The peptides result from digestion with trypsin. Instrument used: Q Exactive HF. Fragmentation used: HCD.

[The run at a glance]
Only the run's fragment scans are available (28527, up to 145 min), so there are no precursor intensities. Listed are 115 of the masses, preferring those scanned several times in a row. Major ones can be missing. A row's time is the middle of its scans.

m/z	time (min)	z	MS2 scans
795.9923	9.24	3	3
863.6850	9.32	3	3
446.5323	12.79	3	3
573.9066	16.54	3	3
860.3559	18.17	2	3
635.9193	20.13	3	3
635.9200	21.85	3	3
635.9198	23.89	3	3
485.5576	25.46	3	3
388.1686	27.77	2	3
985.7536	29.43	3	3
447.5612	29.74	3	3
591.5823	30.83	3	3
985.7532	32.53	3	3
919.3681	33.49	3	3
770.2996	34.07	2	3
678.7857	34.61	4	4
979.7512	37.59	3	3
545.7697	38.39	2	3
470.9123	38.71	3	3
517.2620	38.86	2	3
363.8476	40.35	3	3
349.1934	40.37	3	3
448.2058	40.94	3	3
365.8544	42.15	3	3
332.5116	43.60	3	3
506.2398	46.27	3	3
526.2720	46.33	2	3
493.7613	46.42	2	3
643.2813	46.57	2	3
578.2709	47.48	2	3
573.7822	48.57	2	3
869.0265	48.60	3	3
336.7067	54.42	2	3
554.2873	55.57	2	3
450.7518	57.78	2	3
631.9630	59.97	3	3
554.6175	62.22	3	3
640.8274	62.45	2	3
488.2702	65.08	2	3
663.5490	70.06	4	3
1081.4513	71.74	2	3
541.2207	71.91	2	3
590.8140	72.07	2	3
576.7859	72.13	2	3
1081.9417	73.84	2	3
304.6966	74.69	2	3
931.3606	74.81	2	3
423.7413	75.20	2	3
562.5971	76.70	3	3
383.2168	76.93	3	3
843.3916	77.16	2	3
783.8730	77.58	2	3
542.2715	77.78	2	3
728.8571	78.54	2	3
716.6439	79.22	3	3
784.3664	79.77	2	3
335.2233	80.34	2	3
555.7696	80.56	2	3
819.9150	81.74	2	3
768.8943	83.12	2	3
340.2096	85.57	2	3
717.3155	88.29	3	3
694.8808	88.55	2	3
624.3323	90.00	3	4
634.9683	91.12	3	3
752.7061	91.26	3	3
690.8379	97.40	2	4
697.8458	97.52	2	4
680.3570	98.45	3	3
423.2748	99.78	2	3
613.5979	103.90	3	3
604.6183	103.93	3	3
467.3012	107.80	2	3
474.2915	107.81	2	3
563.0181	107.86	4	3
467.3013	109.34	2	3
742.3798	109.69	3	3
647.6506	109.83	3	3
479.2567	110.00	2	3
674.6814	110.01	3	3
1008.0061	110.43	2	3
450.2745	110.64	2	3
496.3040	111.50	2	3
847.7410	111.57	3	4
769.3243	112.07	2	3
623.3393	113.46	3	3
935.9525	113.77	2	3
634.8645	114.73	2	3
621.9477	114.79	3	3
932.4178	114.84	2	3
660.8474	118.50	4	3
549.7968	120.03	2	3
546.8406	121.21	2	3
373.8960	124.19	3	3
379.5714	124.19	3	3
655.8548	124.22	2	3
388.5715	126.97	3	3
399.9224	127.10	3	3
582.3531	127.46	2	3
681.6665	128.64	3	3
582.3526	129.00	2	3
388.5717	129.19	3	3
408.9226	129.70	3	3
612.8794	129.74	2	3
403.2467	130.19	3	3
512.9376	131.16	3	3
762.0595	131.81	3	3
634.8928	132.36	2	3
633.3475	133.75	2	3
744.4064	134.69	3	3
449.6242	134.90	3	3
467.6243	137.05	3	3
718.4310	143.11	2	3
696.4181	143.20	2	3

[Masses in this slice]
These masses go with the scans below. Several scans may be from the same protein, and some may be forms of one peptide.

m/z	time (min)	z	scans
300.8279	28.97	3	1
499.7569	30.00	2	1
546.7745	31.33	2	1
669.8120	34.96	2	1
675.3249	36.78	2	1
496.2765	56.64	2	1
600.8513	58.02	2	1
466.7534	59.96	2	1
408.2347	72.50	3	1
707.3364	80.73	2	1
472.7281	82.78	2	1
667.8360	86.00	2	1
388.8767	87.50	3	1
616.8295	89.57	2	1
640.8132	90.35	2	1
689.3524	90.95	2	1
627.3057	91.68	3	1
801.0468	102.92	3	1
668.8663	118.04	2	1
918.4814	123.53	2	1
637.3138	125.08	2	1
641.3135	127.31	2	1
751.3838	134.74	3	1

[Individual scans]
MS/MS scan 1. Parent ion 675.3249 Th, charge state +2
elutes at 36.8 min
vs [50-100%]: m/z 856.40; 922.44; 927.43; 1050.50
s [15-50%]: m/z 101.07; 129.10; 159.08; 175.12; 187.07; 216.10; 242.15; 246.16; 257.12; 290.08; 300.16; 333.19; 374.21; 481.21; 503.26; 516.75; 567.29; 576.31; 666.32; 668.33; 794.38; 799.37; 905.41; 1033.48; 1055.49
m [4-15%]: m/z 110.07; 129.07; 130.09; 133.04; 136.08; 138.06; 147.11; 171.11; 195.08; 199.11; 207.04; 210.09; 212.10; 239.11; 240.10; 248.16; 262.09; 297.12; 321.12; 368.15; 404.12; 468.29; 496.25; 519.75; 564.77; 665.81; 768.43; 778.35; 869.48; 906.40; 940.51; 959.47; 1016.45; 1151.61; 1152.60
Sequence: DAIQQQYEQAR (near certain)
Ion assignments:
- y1, 175.12
- y2, 246.16
- y3, 374.21
- y4, 503.26
- y5, 666.32
- y6, 794.38
- y7, 922.44
- y8, 1050.50
- b2, 187.07
- b3, 300.16
- y7-NH3, 905.41
- y8-NH3, 1033.48
- y8-H2O++, 516.75
- a2, 159.08
- immonium Q, 101.07
- immonium Y, 136.08

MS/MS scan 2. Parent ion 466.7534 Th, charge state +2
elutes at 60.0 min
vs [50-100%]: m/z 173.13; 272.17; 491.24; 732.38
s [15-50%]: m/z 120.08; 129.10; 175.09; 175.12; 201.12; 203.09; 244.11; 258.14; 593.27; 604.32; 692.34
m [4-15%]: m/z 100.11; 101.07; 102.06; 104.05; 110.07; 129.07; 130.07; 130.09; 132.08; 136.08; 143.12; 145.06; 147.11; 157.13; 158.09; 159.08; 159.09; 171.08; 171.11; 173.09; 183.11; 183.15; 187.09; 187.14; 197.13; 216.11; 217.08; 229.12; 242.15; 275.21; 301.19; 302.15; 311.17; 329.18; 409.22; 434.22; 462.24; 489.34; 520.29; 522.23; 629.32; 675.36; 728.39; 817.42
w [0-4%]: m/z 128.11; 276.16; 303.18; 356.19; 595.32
Sequence: SLGAIGMAGR (near certain)
Ion assignments:
- y1, 175.12
- y3, 303.18
- y4, 434.22
- y5, 491.24
- y6, 604.32
- y7, 675.36
- y8, 732.38
- b2, 201.12
- b3, 258.14
- b4, 329.18
- y1-NH3, 158.09
- b2-H2O, 183.11
- b4-H2O, 311.17
- a2, 173.13
- a4, 301.19
- internal GA-CO, 101.07
- internal GA, 129.07
- internal LG-CO, 143.12
- internal LG, 171.11
- internal MA-CO, 175.09
- internal MA, 203.09
- internal LGA, 242.15
- internal IGM, 302.15
- immonium M, 104.05

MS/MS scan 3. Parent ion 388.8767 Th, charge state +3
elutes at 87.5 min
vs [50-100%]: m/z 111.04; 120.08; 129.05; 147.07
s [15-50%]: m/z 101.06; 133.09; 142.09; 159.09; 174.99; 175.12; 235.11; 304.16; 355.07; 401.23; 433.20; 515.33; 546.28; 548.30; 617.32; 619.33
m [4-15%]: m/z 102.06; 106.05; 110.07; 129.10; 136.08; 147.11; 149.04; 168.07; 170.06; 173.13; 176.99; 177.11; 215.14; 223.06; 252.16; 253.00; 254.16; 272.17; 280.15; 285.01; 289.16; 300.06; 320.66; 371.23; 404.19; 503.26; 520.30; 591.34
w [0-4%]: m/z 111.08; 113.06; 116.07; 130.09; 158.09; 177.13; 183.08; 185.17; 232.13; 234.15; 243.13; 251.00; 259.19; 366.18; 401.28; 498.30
Sequence: RPFFALEER (near certain)
Ion assignments:
- y1, 175.12
- y2, 304.16
- y3, 433.20
- y4, 546.28
- y5, 617.32
- b2, 254.16
- b3, 401.23
- b4, 548.30
- b5, 619.33
- y1-NH3, 158.09
- a4, 520.30
- a5, 591.34
- internal FFA, 366.18
- immonium E, 102.06
- immonium F, 120.08

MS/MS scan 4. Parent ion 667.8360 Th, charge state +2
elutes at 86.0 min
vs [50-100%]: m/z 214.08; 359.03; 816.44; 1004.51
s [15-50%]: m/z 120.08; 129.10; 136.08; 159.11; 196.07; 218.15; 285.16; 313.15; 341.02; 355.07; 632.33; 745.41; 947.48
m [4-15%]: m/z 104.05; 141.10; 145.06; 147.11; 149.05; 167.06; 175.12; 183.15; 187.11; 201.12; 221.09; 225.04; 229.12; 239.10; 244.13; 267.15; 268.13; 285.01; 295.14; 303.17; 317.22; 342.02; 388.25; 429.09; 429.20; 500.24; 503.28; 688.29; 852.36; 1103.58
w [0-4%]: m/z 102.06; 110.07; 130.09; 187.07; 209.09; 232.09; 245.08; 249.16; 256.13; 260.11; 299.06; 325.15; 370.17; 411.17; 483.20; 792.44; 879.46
Sequence: GSSVGMALEDAVAK (near certain)
Ion assignments:
- y1, 147.11
- y2, 218.15
- y3, 317.22
- y4, 388.25
- y5, 503.28
- y6, 632.33
- y7, 745.41
- y8, 816.44
- y9, 947.48
- y10, 1004.51
- y11, 1103.58
- b2, 145.06
- b3, 232.09
- y1-H2O, 129.10
- y1-NH3, 130.09
- y2-NH3, 201.12
- b3-H2O, 214.08
- b4-H2O, 313.15
- b5-H2O, 370.17
- internal SV-CO, 159.11
- internal DA, 187.07
- internal SV, 187.11
- internal SVG, 244.13
- internal ED, 245.08
- internal GMA, 260.11
- internal ALED, 429.20
- immonium E, 102.06
- immonium M, 104.05

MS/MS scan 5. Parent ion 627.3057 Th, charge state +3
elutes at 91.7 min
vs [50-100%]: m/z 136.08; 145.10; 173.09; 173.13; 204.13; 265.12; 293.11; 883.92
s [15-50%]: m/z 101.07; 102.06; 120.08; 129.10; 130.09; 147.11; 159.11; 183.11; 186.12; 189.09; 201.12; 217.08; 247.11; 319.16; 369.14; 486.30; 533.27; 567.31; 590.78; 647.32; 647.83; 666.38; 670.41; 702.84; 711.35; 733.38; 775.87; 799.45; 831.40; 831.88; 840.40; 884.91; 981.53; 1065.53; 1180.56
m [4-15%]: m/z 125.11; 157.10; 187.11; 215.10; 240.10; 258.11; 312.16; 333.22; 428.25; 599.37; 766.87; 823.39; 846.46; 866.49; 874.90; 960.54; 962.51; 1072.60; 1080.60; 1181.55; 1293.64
Sequence: no confident match

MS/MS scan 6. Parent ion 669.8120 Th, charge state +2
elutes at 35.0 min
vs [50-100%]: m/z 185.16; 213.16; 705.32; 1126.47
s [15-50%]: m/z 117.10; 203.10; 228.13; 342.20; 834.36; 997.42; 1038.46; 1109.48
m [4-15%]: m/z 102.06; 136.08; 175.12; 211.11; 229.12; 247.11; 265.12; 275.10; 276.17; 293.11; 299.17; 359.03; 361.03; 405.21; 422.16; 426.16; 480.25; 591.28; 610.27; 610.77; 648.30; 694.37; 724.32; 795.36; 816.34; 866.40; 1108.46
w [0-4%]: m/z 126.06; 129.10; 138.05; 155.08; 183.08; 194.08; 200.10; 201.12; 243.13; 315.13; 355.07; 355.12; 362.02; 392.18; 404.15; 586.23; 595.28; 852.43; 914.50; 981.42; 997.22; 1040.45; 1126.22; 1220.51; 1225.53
Sequence: LVEYEGGGEETR (near certain)
Ion assignments:
- y1, 175.12
- y2, 276.17
- y3, 405.21
- y5, 591.28
- y6, 648.30
- y7, 705.32
- y8, 834.36
- y9, 997.42
- y10, 1126.47
- y11, 1225.53
- b2, 213.16
- b3, 342.20
- y8-H2O, 816.34
- y10-H2O, 1108.46
- a2, 185.16
- internal VE-CO, 201.12
- internal VE-H2O, 211.11
- internal VE, 229.12
- internal EY-CO, 265.12
- internal EY-H2O, 275.10
- internal EY, 293.11
- internal VEY, 392.18
- internal EYE-H2O, 404.15
- internal EYE, 422.16
- immonium E, 102.06
- immonium Y, 136.08

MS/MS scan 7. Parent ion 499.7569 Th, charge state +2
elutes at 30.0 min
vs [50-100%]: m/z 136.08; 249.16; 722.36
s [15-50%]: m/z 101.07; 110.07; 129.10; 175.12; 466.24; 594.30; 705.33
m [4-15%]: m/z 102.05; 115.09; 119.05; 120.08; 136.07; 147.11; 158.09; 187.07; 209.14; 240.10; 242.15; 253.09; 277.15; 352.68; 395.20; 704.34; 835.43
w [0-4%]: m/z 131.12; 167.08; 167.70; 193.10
Sequence: YLQQAGYR (near certain)
Ion assignments:
- y1, 175.12
- y3, 395.20
- y4, 466.24
- y5, 594.30
- y6, 722.36
- y7, 835.43
- b2, 277.15
- y1-NH3, 158.09
- y6-NH3, 705.33
- a2, 249.16
- internal LQ, 242.15
- immonium Q, 101.07
- immonium Y, 136.08

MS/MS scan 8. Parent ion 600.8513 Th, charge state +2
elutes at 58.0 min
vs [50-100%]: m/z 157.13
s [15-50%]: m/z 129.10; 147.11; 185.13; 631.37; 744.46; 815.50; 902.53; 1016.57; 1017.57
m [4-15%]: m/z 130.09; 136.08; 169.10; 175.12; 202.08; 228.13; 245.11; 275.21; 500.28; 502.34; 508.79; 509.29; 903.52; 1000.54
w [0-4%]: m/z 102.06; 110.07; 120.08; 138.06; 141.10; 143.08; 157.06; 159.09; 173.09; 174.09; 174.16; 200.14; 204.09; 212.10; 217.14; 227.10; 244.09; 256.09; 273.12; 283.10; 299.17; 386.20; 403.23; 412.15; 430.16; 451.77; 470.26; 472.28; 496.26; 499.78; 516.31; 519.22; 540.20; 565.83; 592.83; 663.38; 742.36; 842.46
Sequence: ALNSALENIKK (near certain)
Ion assignments:
- y1, 147.11
- y2, 275.21
- y4, 502.34
- y5, 631.37
- y6, 744.46
- y7, 815.50
- y8, 902.53
- y8++, 451.77
- y9, 1016.57
- y9++, 508.79
- b2, 185.13
- b3, 299.17
- b4, 386.20
- y1-H2O, 129.10
- y1-NH3, 130.09
- y9-H2O++, 499.78
- y9-NH3++, 500.28
- a2, 157.13
- internal NS-CO, 174.09
- internal LN-CO, 200.14
- internal NS, 202.08
- internal LN, 228.13
- internal EN, 244.09
- internal NSA, 273.12
- internal LENI, 470.26
- immonium E, 102.06

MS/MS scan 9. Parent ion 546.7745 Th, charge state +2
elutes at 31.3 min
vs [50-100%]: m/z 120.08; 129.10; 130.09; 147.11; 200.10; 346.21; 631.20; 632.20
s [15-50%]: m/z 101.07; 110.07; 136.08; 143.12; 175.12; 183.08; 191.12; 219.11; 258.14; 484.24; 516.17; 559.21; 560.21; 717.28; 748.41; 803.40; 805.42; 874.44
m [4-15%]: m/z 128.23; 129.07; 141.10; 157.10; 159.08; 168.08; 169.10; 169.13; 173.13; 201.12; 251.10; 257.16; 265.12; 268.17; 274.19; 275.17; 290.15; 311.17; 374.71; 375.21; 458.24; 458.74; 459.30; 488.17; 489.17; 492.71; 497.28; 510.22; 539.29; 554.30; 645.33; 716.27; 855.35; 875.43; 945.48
Sequence: FAASAQQVDR (near certain)
Ion assignments:
- y1, 175.12
- y5, 645.33
- y8, 874.44
- y9, 945.48
- b2, 219.11
- b3, 290.15
- b8, 803.40
- a2, 191.12
- immonium Q, 101.07
- immonium F, 120.08

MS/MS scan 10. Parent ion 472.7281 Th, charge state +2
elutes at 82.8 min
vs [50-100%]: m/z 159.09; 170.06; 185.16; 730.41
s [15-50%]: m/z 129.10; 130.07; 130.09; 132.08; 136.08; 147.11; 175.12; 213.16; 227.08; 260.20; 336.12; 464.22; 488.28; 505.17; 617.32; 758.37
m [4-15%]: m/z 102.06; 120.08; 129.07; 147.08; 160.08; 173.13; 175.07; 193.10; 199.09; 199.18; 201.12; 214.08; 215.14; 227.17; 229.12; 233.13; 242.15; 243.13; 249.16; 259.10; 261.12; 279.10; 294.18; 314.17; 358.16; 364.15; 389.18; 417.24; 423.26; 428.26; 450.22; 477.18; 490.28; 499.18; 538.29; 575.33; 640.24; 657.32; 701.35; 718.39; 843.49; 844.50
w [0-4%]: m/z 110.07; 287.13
Sequence: WGYDYLK (near certain)
Ion assignments:
- y1, 147.11
- y2, 260.20
- y3, 423.26
- y4, 538.29
- y5, 701.35
- y6, 758.37
- y1-H2O, 129.10
- y1-NH3, 130.09
- p-NH3++, 464.22
- internal GYD, 336.12
- internal GYDY, 499.18
- immonium Y, 136.08
- immonium W, 159.09

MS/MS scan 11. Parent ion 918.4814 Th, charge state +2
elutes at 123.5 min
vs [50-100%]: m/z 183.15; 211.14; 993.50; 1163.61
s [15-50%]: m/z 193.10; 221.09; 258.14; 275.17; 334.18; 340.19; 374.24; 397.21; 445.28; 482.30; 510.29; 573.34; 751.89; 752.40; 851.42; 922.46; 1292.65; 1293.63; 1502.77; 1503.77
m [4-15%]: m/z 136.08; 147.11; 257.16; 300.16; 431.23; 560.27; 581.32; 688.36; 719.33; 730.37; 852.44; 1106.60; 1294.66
Sequence: GYLPIEGIAAYDQAVQK (near certain)
Ion assignments:
- y1, 147.11
- y2, 275.17
- y3, 374.24
- y4, 445.28
- y5, 573.34
- y6, 688.36
- y7, 851.42
- y8, 922.46
- y9, 993.50
- y11, 1163.61
- y12, 1292.65
- y14, 1502.77
- b2, 221.09
- b3, 334.18
- b4, 431.23
- b7, 730.37
- y2-H2O, 257.16
- y2-NH3, 258.14
- a2, 193.10
- internal LP-CO, 183.15
- internal LP, 211.14
- internal IEG, 300.16
- internal PIE, 340.19
- internal PIEG, 397.21
- internal PIEGI, 510.29
- immonium Y, 136.08
- y14 isotope, 1503.77

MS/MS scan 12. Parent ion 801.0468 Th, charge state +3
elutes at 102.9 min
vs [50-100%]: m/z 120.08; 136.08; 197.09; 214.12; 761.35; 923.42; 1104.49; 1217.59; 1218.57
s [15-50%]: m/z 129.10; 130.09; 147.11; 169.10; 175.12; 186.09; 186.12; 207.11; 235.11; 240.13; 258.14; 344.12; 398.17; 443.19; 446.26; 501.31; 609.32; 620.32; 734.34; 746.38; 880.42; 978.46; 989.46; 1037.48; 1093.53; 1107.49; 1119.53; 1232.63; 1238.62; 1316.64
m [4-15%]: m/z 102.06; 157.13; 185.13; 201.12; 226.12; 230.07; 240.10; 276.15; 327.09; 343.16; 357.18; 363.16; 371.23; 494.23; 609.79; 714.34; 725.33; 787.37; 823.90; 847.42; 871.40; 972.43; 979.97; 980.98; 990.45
Sequence: VNNDLSNAEQVLDQDHYGLEK (near certain)
Ion assignments:
- y1, 147.11
- y2, 276.15
- y4, 446.26
- y5, 609.32
- y6, 746.38
- y8, 989.46
- y9, 1104.49
- y10, 1217.59
- y11, 1316.64
- y13++, 787.37
- y16++, 923.42
- y17++, 979.97
- y18++, 1037.48
- b2, 214.12
- b4, 443.19
- y1-H2O, 129.10
- y1-NH3, 130.09
- y2-H2O, 258.14
- y3-H2O, 371.23
- y8-NH3, 972.43
- y12-NH3++, 714.34
- y15-NH3++, 871.40
- b2-NH3, 197.09
- a2, 186.12
- internal NA, 186.09
- internal LS, 201.12
- internal ND, 230.07
- internal NDL, 343.16
- internal NND, 344.12
- internal EQV, 357.18
- immonium E, 102.06
- immonium Y, 136.08

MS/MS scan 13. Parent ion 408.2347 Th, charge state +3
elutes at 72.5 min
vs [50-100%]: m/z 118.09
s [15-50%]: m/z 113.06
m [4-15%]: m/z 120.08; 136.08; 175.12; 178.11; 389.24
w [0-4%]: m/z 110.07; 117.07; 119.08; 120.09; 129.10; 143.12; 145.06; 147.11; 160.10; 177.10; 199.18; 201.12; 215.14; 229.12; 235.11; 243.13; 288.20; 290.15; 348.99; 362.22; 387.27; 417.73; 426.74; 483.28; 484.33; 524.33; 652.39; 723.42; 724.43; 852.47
Sequence: SGLIEAQHVLR (near certain)
Ion assignments:
- y1, 175.12
- y2, 288.20
- y3, 387.27
- y4, 524.33
- y5, 652.39
- y6, 723.42
- y6++, 362.22
- y7, 852.47
- y7++, 426.74
- y8++, 483.28
- b2, 145.06
- y7-H2O++, 417.73
- a2, 117.07
- immonium H, 110.07

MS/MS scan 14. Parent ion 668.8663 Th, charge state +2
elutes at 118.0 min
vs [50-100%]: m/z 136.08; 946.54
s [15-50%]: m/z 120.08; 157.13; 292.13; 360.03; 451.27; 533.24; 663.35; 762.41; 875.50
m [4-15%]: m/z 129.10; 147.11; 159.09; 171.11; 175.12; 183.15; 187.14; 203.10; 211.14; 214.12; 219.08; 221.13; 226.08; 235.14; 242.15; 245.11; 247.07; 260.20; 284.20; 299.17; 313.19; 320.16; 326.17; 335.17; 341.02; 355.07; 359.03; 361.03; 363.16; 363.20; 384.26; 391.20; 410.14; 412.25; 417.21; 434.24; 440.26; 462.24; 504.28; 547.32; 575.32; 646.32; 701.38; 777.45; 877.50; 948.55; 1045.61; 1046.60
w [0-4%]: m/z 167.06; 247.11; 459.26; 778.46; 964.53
Sequence: AGYVALVPDLYR (near certain)
Ion assignments:
- y1, 175.12
- y3, 451.27
- y5, 663.35
- y6, 762.41
- y7, 875.50
- y8, 946.54
- y9, 1045.61
- b3, 292.13
- b4, 391.20
- b5, 462.24
- b6, 575.32
- y3-NH3, 434.24
- y5-NH3, 646.32
- a4, 363.20
- a6, 547.32
- internal VA, 171.11
- internal VAL, 284.20
- internal GYV, 320.16
- internal PDL, 326.17
- immonium Y, 136.08

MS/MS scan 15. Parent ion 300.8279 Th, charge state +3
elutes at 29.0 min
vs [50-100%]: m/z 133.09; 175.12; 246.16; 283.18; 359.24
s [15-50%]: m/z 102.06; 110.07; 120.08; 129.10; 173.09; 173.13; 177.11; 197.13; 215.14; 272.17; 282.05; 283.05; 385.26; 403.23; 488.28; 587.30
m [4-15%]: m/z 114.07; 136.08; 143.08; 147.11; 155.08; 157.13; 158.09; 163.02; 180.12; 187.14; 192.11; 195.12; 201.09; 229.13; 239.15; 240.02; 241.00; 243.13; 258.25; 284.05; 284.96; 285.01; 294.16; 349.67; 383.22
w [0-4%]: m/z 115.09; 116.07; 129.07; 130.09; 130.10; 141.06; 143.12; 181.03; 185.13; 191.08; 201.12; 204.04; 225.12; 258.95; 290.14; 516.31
Sequence: IAEGFHAR (very likely) or LAEGFHAR (long shot)
Mass alone cannot separate the I and L versions.
Ion assignments under the best match:
- y1, 175.12
- y2, 246.16
- y3, 383.22
- y3++, 192.11
- y5, 587.30
- y5++, 294.16
- b2, 185.13
- y1-NH3, 158.09
- y2-NH3, 229.13
- y6-H2O++, 349.67
- a2, 157.13
- immonium E, 102.06
- immonium H, 110.07
- immonium F, 120.08

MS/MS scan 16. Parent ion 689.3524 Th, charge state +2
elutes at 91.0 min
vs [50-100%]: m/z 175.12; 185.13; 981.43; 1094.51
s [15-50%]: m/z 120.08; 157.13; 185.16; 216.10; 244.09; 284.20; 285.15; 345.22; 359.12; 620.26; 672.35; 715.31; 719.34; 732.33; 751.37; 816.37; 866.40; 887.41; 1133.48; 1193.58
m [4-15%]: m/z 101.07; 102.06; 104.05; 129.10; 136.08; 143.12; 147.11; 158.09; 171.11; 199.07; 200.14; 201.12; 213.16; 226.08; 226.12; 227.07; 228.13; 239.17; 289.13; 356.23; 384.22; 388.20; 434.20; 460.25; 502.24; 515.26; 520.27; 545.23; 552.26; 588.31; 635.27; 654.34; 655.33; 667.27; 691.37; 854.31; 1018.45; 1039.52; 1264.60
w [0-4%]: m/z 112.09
Sequence: IAVLDDYQDAVR (near certain)
Ion assignments:
- y1, 175.12
- y3, 345.22
- y4, 460.25
- y5, 588.31
- y6, 751.37
- y7, 866.40
- y8, 981.43
- y9, 1094.51
- y10, 1193.58
- b2, 185.13
- b3, 284.20
- y1-NH3, 158.09
- a2, 157.13
- internal AV-CO, 143.12
- internal AV, 171.11
- internal VL-CO, 185.16
- internal VL, 213.16
- internal QD-CO, 216.10
- internal QD, 244.09
- immonium Q, 101.07
- immonium R-NH3, 112.09
- immonium Y, 136.08

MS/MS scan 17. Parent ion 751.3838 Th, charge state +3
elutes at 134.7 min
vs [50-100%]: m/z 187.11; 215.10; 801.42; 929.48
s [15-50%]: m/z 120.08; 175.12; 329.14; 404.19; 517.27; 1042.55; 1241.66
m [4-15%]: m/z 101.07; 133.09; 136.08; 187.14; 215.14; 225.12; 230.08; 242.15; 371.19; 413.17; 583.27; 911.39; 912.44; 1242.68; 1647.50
Sequence: DVNPDEAVAVGAAIQGQVLGGDR selected as M+1 (very likely)
Ion assignments:
- y1, 175.12
- y4, 404.19
- y5, 517.27
- y8, 801.42
- y9, 929.48
- y10, 1042.55
- y13, 1241.66
- b2, 215.10
- b3, 329.14
- y9-NH3, 912.44
- a2, 187.11
- internal GGD, 230.08
- internal IQ, 242.15
- internal EAVA, 371.19
- internal PDEA, 413.17
- internal PDEAVA, 583.27
- immonium Q, 101.07

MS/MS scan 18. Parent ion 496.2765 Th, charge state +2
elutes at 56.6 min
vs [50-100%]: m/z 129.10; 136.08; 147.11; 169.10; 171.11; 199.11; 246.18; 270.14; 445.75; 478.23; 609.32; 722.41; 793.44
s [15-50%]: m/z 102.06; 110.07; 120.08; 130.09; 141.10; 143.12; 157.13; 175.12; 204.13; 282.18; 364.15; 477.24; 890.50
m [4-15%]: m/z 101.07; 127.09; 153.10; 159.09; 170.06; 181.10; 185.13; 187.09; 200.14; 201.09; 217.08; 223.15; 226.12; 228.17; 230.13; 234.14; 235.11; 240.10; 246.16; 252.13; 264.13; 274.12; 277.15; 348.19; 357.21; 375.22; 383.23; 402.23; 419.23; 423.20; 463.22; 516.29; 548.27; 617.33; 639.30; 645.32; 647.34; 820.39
Sequence: TPAIYAEVK (near certain)
Ion assignments:
- y1, 147.11
- y2, 246.18
- y3, 375.22
- y5, 609.32
- y6, 722.41
- y7, 793.44
- y8, 890.50
- y8++, 445.75
- b2, 199.11
- b3, 270.14
- b4, 383.23
- b6, 617.33
- y1-H2O, 129.10
- y1-NH3, 130.09
- y2-H2O, 228.17
- y3-H2O, 357.21
- b2-H2O, 181.10
- b3-H2O, 252.13
- a2, 171.11
- internal PA-CO, 141.10
- internal AI-CO, 157.13
- internal PA, 169.10
- internal AI, 185.13
- internal AE, 201.09
- internal YA, 235.11
- internal IY, 277.15
- internal PAI, 282.18
- internal AIY, 348.19
- internal YAE, 364.15
- internal AIYA, 419.23
- internal YAEV, 463.22
- internal PAIYAE, 645.32
- immonium E, 102.06
- immonium Y, 136.08

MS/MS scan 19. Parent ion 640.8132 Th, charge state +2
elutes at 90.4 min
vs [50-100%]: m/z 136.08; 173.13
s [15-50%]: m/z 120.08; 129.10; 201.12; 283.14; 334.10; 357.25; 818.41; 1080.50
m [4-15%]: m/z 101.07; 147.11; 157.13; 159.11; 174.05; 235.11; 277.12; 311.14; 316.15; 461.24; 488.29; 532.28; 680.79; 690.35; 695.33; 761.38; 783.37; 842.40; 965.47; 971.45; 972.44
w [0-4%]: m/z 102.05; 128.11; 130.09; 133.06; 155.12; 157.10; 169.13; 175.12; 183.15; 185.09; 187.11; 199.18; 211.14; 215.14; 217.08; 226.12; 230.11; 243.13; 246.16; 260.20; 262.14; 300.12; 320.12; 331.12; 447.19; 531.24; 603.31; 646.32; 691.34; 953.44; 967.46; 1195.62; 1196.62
Sequence: TVDFGASDMPLK (near certain)
Ion assignments:
- y1, 147.11
- y2, 260.20
- y3, 357.25
- y4, 488.29
- y5, 603.31
- y6, 690.35
- y7, 761.38
- y8, 818.41
- y9, 965.47
- y10, 1080.50
- b2, 201.12
- b3, 316.15
- y1-H2O, 129.10
- y1-NH3, 130.09
- a2, 173.13
- internal PL-CO, 183.15
- internal PL, 211.14
- internal DFG, 320.12
- internal GASD, 331.12
- immonium F, 120.08

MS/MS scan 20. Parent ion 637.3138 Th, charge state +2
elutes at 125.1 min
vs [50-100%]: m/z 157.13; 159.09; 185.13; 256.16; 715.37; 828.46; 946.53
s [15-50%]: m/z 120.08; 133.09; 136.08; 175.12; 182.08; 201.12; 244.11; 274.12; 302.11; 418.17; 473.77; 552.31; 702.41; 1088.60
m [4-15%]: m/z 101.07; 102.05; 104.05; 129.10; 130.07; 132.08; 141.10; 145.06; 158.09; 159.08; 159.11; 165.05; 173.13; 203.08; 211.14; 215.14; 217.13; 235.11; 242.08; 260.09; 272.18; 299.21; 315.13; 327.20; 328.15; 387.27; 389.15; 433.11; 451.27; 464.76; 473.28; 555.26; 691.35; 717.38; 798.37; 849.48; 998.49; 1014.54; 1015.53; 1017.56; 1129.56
Sequence: GSDWLYTYLR (near certain)
Ion assignments:
- y1, 175.12
- y3, 451.27
- y4, 552.31
- y5, 715.37
- y6, 828.46
- y7, 1014.54
- y8, 1129.56
- b2, 145.06
- b3, 260.09
- y1-NH3, 158.09
- b3-H2O, 242.08
- internal SDW, 389.15
- immonium Y, 136.08
- immonium W, 159.09

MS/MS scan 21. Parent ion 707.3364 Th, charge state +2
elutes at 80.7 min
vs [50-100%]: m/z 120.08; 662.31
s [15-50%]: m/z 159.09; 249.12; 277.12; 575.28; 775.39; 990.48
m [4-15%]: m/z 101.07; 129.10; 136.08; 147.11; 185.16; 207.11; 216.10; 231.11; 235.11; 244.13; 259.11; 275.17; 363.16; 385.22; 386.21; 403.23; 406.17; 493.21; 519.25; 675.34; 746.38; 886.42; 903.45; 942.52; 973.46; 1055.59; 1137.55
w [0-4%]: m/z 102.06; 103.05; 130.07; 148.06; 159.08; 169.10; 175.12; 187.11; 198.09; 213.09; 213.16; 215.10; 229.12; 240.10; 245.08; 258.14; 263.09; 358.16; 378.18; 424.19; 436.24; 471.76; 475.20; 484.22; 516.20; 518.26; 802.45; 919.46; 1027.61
Sequence: EFFSQLSGDQQK (near certain)
Ion assignments:
- y1, 147.11
- y2, 275.17
- y3, 403.23
- y4, 518.26
- y5, 575.28
- y6, 662.31
- y7, 775.39
- y8, 903.45
- y9, 990.48
- y10, 1137.55
- b2, 277.12
- b3, 424.19
- y1-H2O, 129.10
- y2-NH3, 258.14
- y3-NH3, 386.21
- y8-NH3, 886.42
- y9-NH3, 973.46
- b2-H2O, 259.11
- b3-H2O, 406.17
- a1, 102.06
- a2, 249.12
- internal SQ-H2O, 198.09
- internal FS-CO, 207.11
- internal SQ, 216.10
- internal FS, 235.11
- internal FSQ, 363.16
- immonium Q, 101.07
- immonium F, 120.08

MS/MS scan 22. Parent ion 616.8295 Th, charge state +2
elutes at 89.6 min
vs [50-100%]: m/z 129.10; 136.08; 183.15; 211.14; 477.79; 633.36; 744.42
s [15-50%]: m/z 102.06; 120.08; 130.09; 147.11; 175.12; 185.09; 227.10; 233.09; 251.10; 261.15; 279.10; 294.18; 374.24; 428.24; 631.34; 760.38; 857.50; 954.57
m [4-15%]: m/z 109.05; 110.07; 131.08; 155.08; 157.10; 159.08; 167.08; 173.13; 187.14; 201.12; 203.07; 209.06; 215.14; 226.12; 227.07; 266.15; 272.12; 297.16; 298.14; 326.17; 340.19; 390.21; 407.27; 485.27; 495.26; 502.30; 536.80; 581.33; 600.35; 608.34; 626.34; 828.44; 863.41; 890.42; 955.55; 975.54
Sequence: YDPLIEQIGGK (near certain)
Ion assignments:
- y1, 147.11
- y3, 261.15
- y4, 374.24
- y5, 502.30
- y6, 631.34
- y7, 744.42
- y8, 857.50
- y9, 954.57
- y9++, 477.79
- b2, 279.10
- y1-H2O, 129.10
- y1-NH3, 130.09
- y5-NH3, 485.27
- a2, 251.10
- internal PL-CO, 183.15
- internal PL, 211.14
- internal DPL, 326.17
- internal PLIEQ, 581.33
- immonium E, 102.06
- immonium Y, 136.08

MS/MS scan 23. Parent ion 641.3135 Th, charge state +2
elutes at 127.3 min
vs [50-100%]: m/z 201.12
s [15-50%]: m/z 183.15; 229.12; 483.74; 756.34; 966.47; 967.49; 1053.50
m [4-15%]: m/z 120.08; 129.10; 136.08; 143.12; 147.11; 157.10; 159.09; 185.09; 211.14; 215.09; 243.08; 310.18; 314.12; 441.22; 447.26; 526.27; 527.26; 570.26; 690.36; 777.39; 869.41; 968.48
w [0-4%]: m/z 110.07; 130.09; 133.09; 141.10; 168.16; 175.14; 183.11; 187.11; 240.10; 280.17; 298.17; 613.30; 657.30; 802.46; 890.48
Sequence: DLSPLWEMYK (near certain)
Ion assignments:
- y1, 147.11
- y2, 310.18
- y3, 441.22
- y4, 570.26
- y5, 756.34
- y6, 869.41
- y7, 966.47
- y7++, 483.74
- y8, 1053.50
- y8++, 527.26
- b2, 229.12
- y1-H2O, 129.10
- y1-NH3, 130.09
- a2, 201.12
- internal SP-CO, 157.10
- internal PL-CO, 183.15
- internal SP, 185.09
- internal PL, 211.14
- internal LSP-H2O, 280.17
- internal LSP, 298.17
- internal PLWE, 526.27
- internal PLWEM, 657.30
- immonium Y, 136.08
- immonium W, 159.09

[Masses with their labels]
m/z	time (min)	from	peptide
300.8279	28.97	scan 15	IAEGFHAR
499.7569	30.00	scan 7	YLQQAGYR
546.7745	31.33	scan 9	FAASAQQVDR
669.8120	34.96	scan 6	LVEYEGGGEETR
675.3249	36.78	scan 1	DAIQQQYEQAR
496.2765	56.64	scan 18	TPAIYAEVK
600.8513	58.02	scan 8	ALNSALENIKK
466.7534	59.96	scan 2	SLGAIGMAGR
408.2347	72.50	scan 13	SGLIEAQHVLR
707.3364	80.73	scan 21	EFFSQLSGDQQK
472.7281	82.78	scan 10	WGYDYLK
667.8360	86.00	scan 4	GSSVGMALEDAVAK
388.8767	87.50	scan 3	RPFFALEER
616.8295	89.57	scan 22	YDPLIEQIGGK
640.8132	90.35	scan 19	TVDFGASDMPLK
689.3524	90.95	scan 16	IAVLDDYQDAVR
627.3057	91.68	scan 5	unknown
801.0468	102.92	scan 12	VNNDLSNAEQVLDQDHYGLEK
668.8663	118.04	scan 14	AGYVALVPDLYR
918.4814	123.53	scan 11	GYLPIEGIAAYDQAVQK
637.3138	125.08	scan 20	GSDWLYTYLR
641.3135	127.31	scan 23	DLSPLWEMYK
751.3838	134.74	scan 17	DVNPDEAVAVGAAIQGQVLGGDR selected as M+1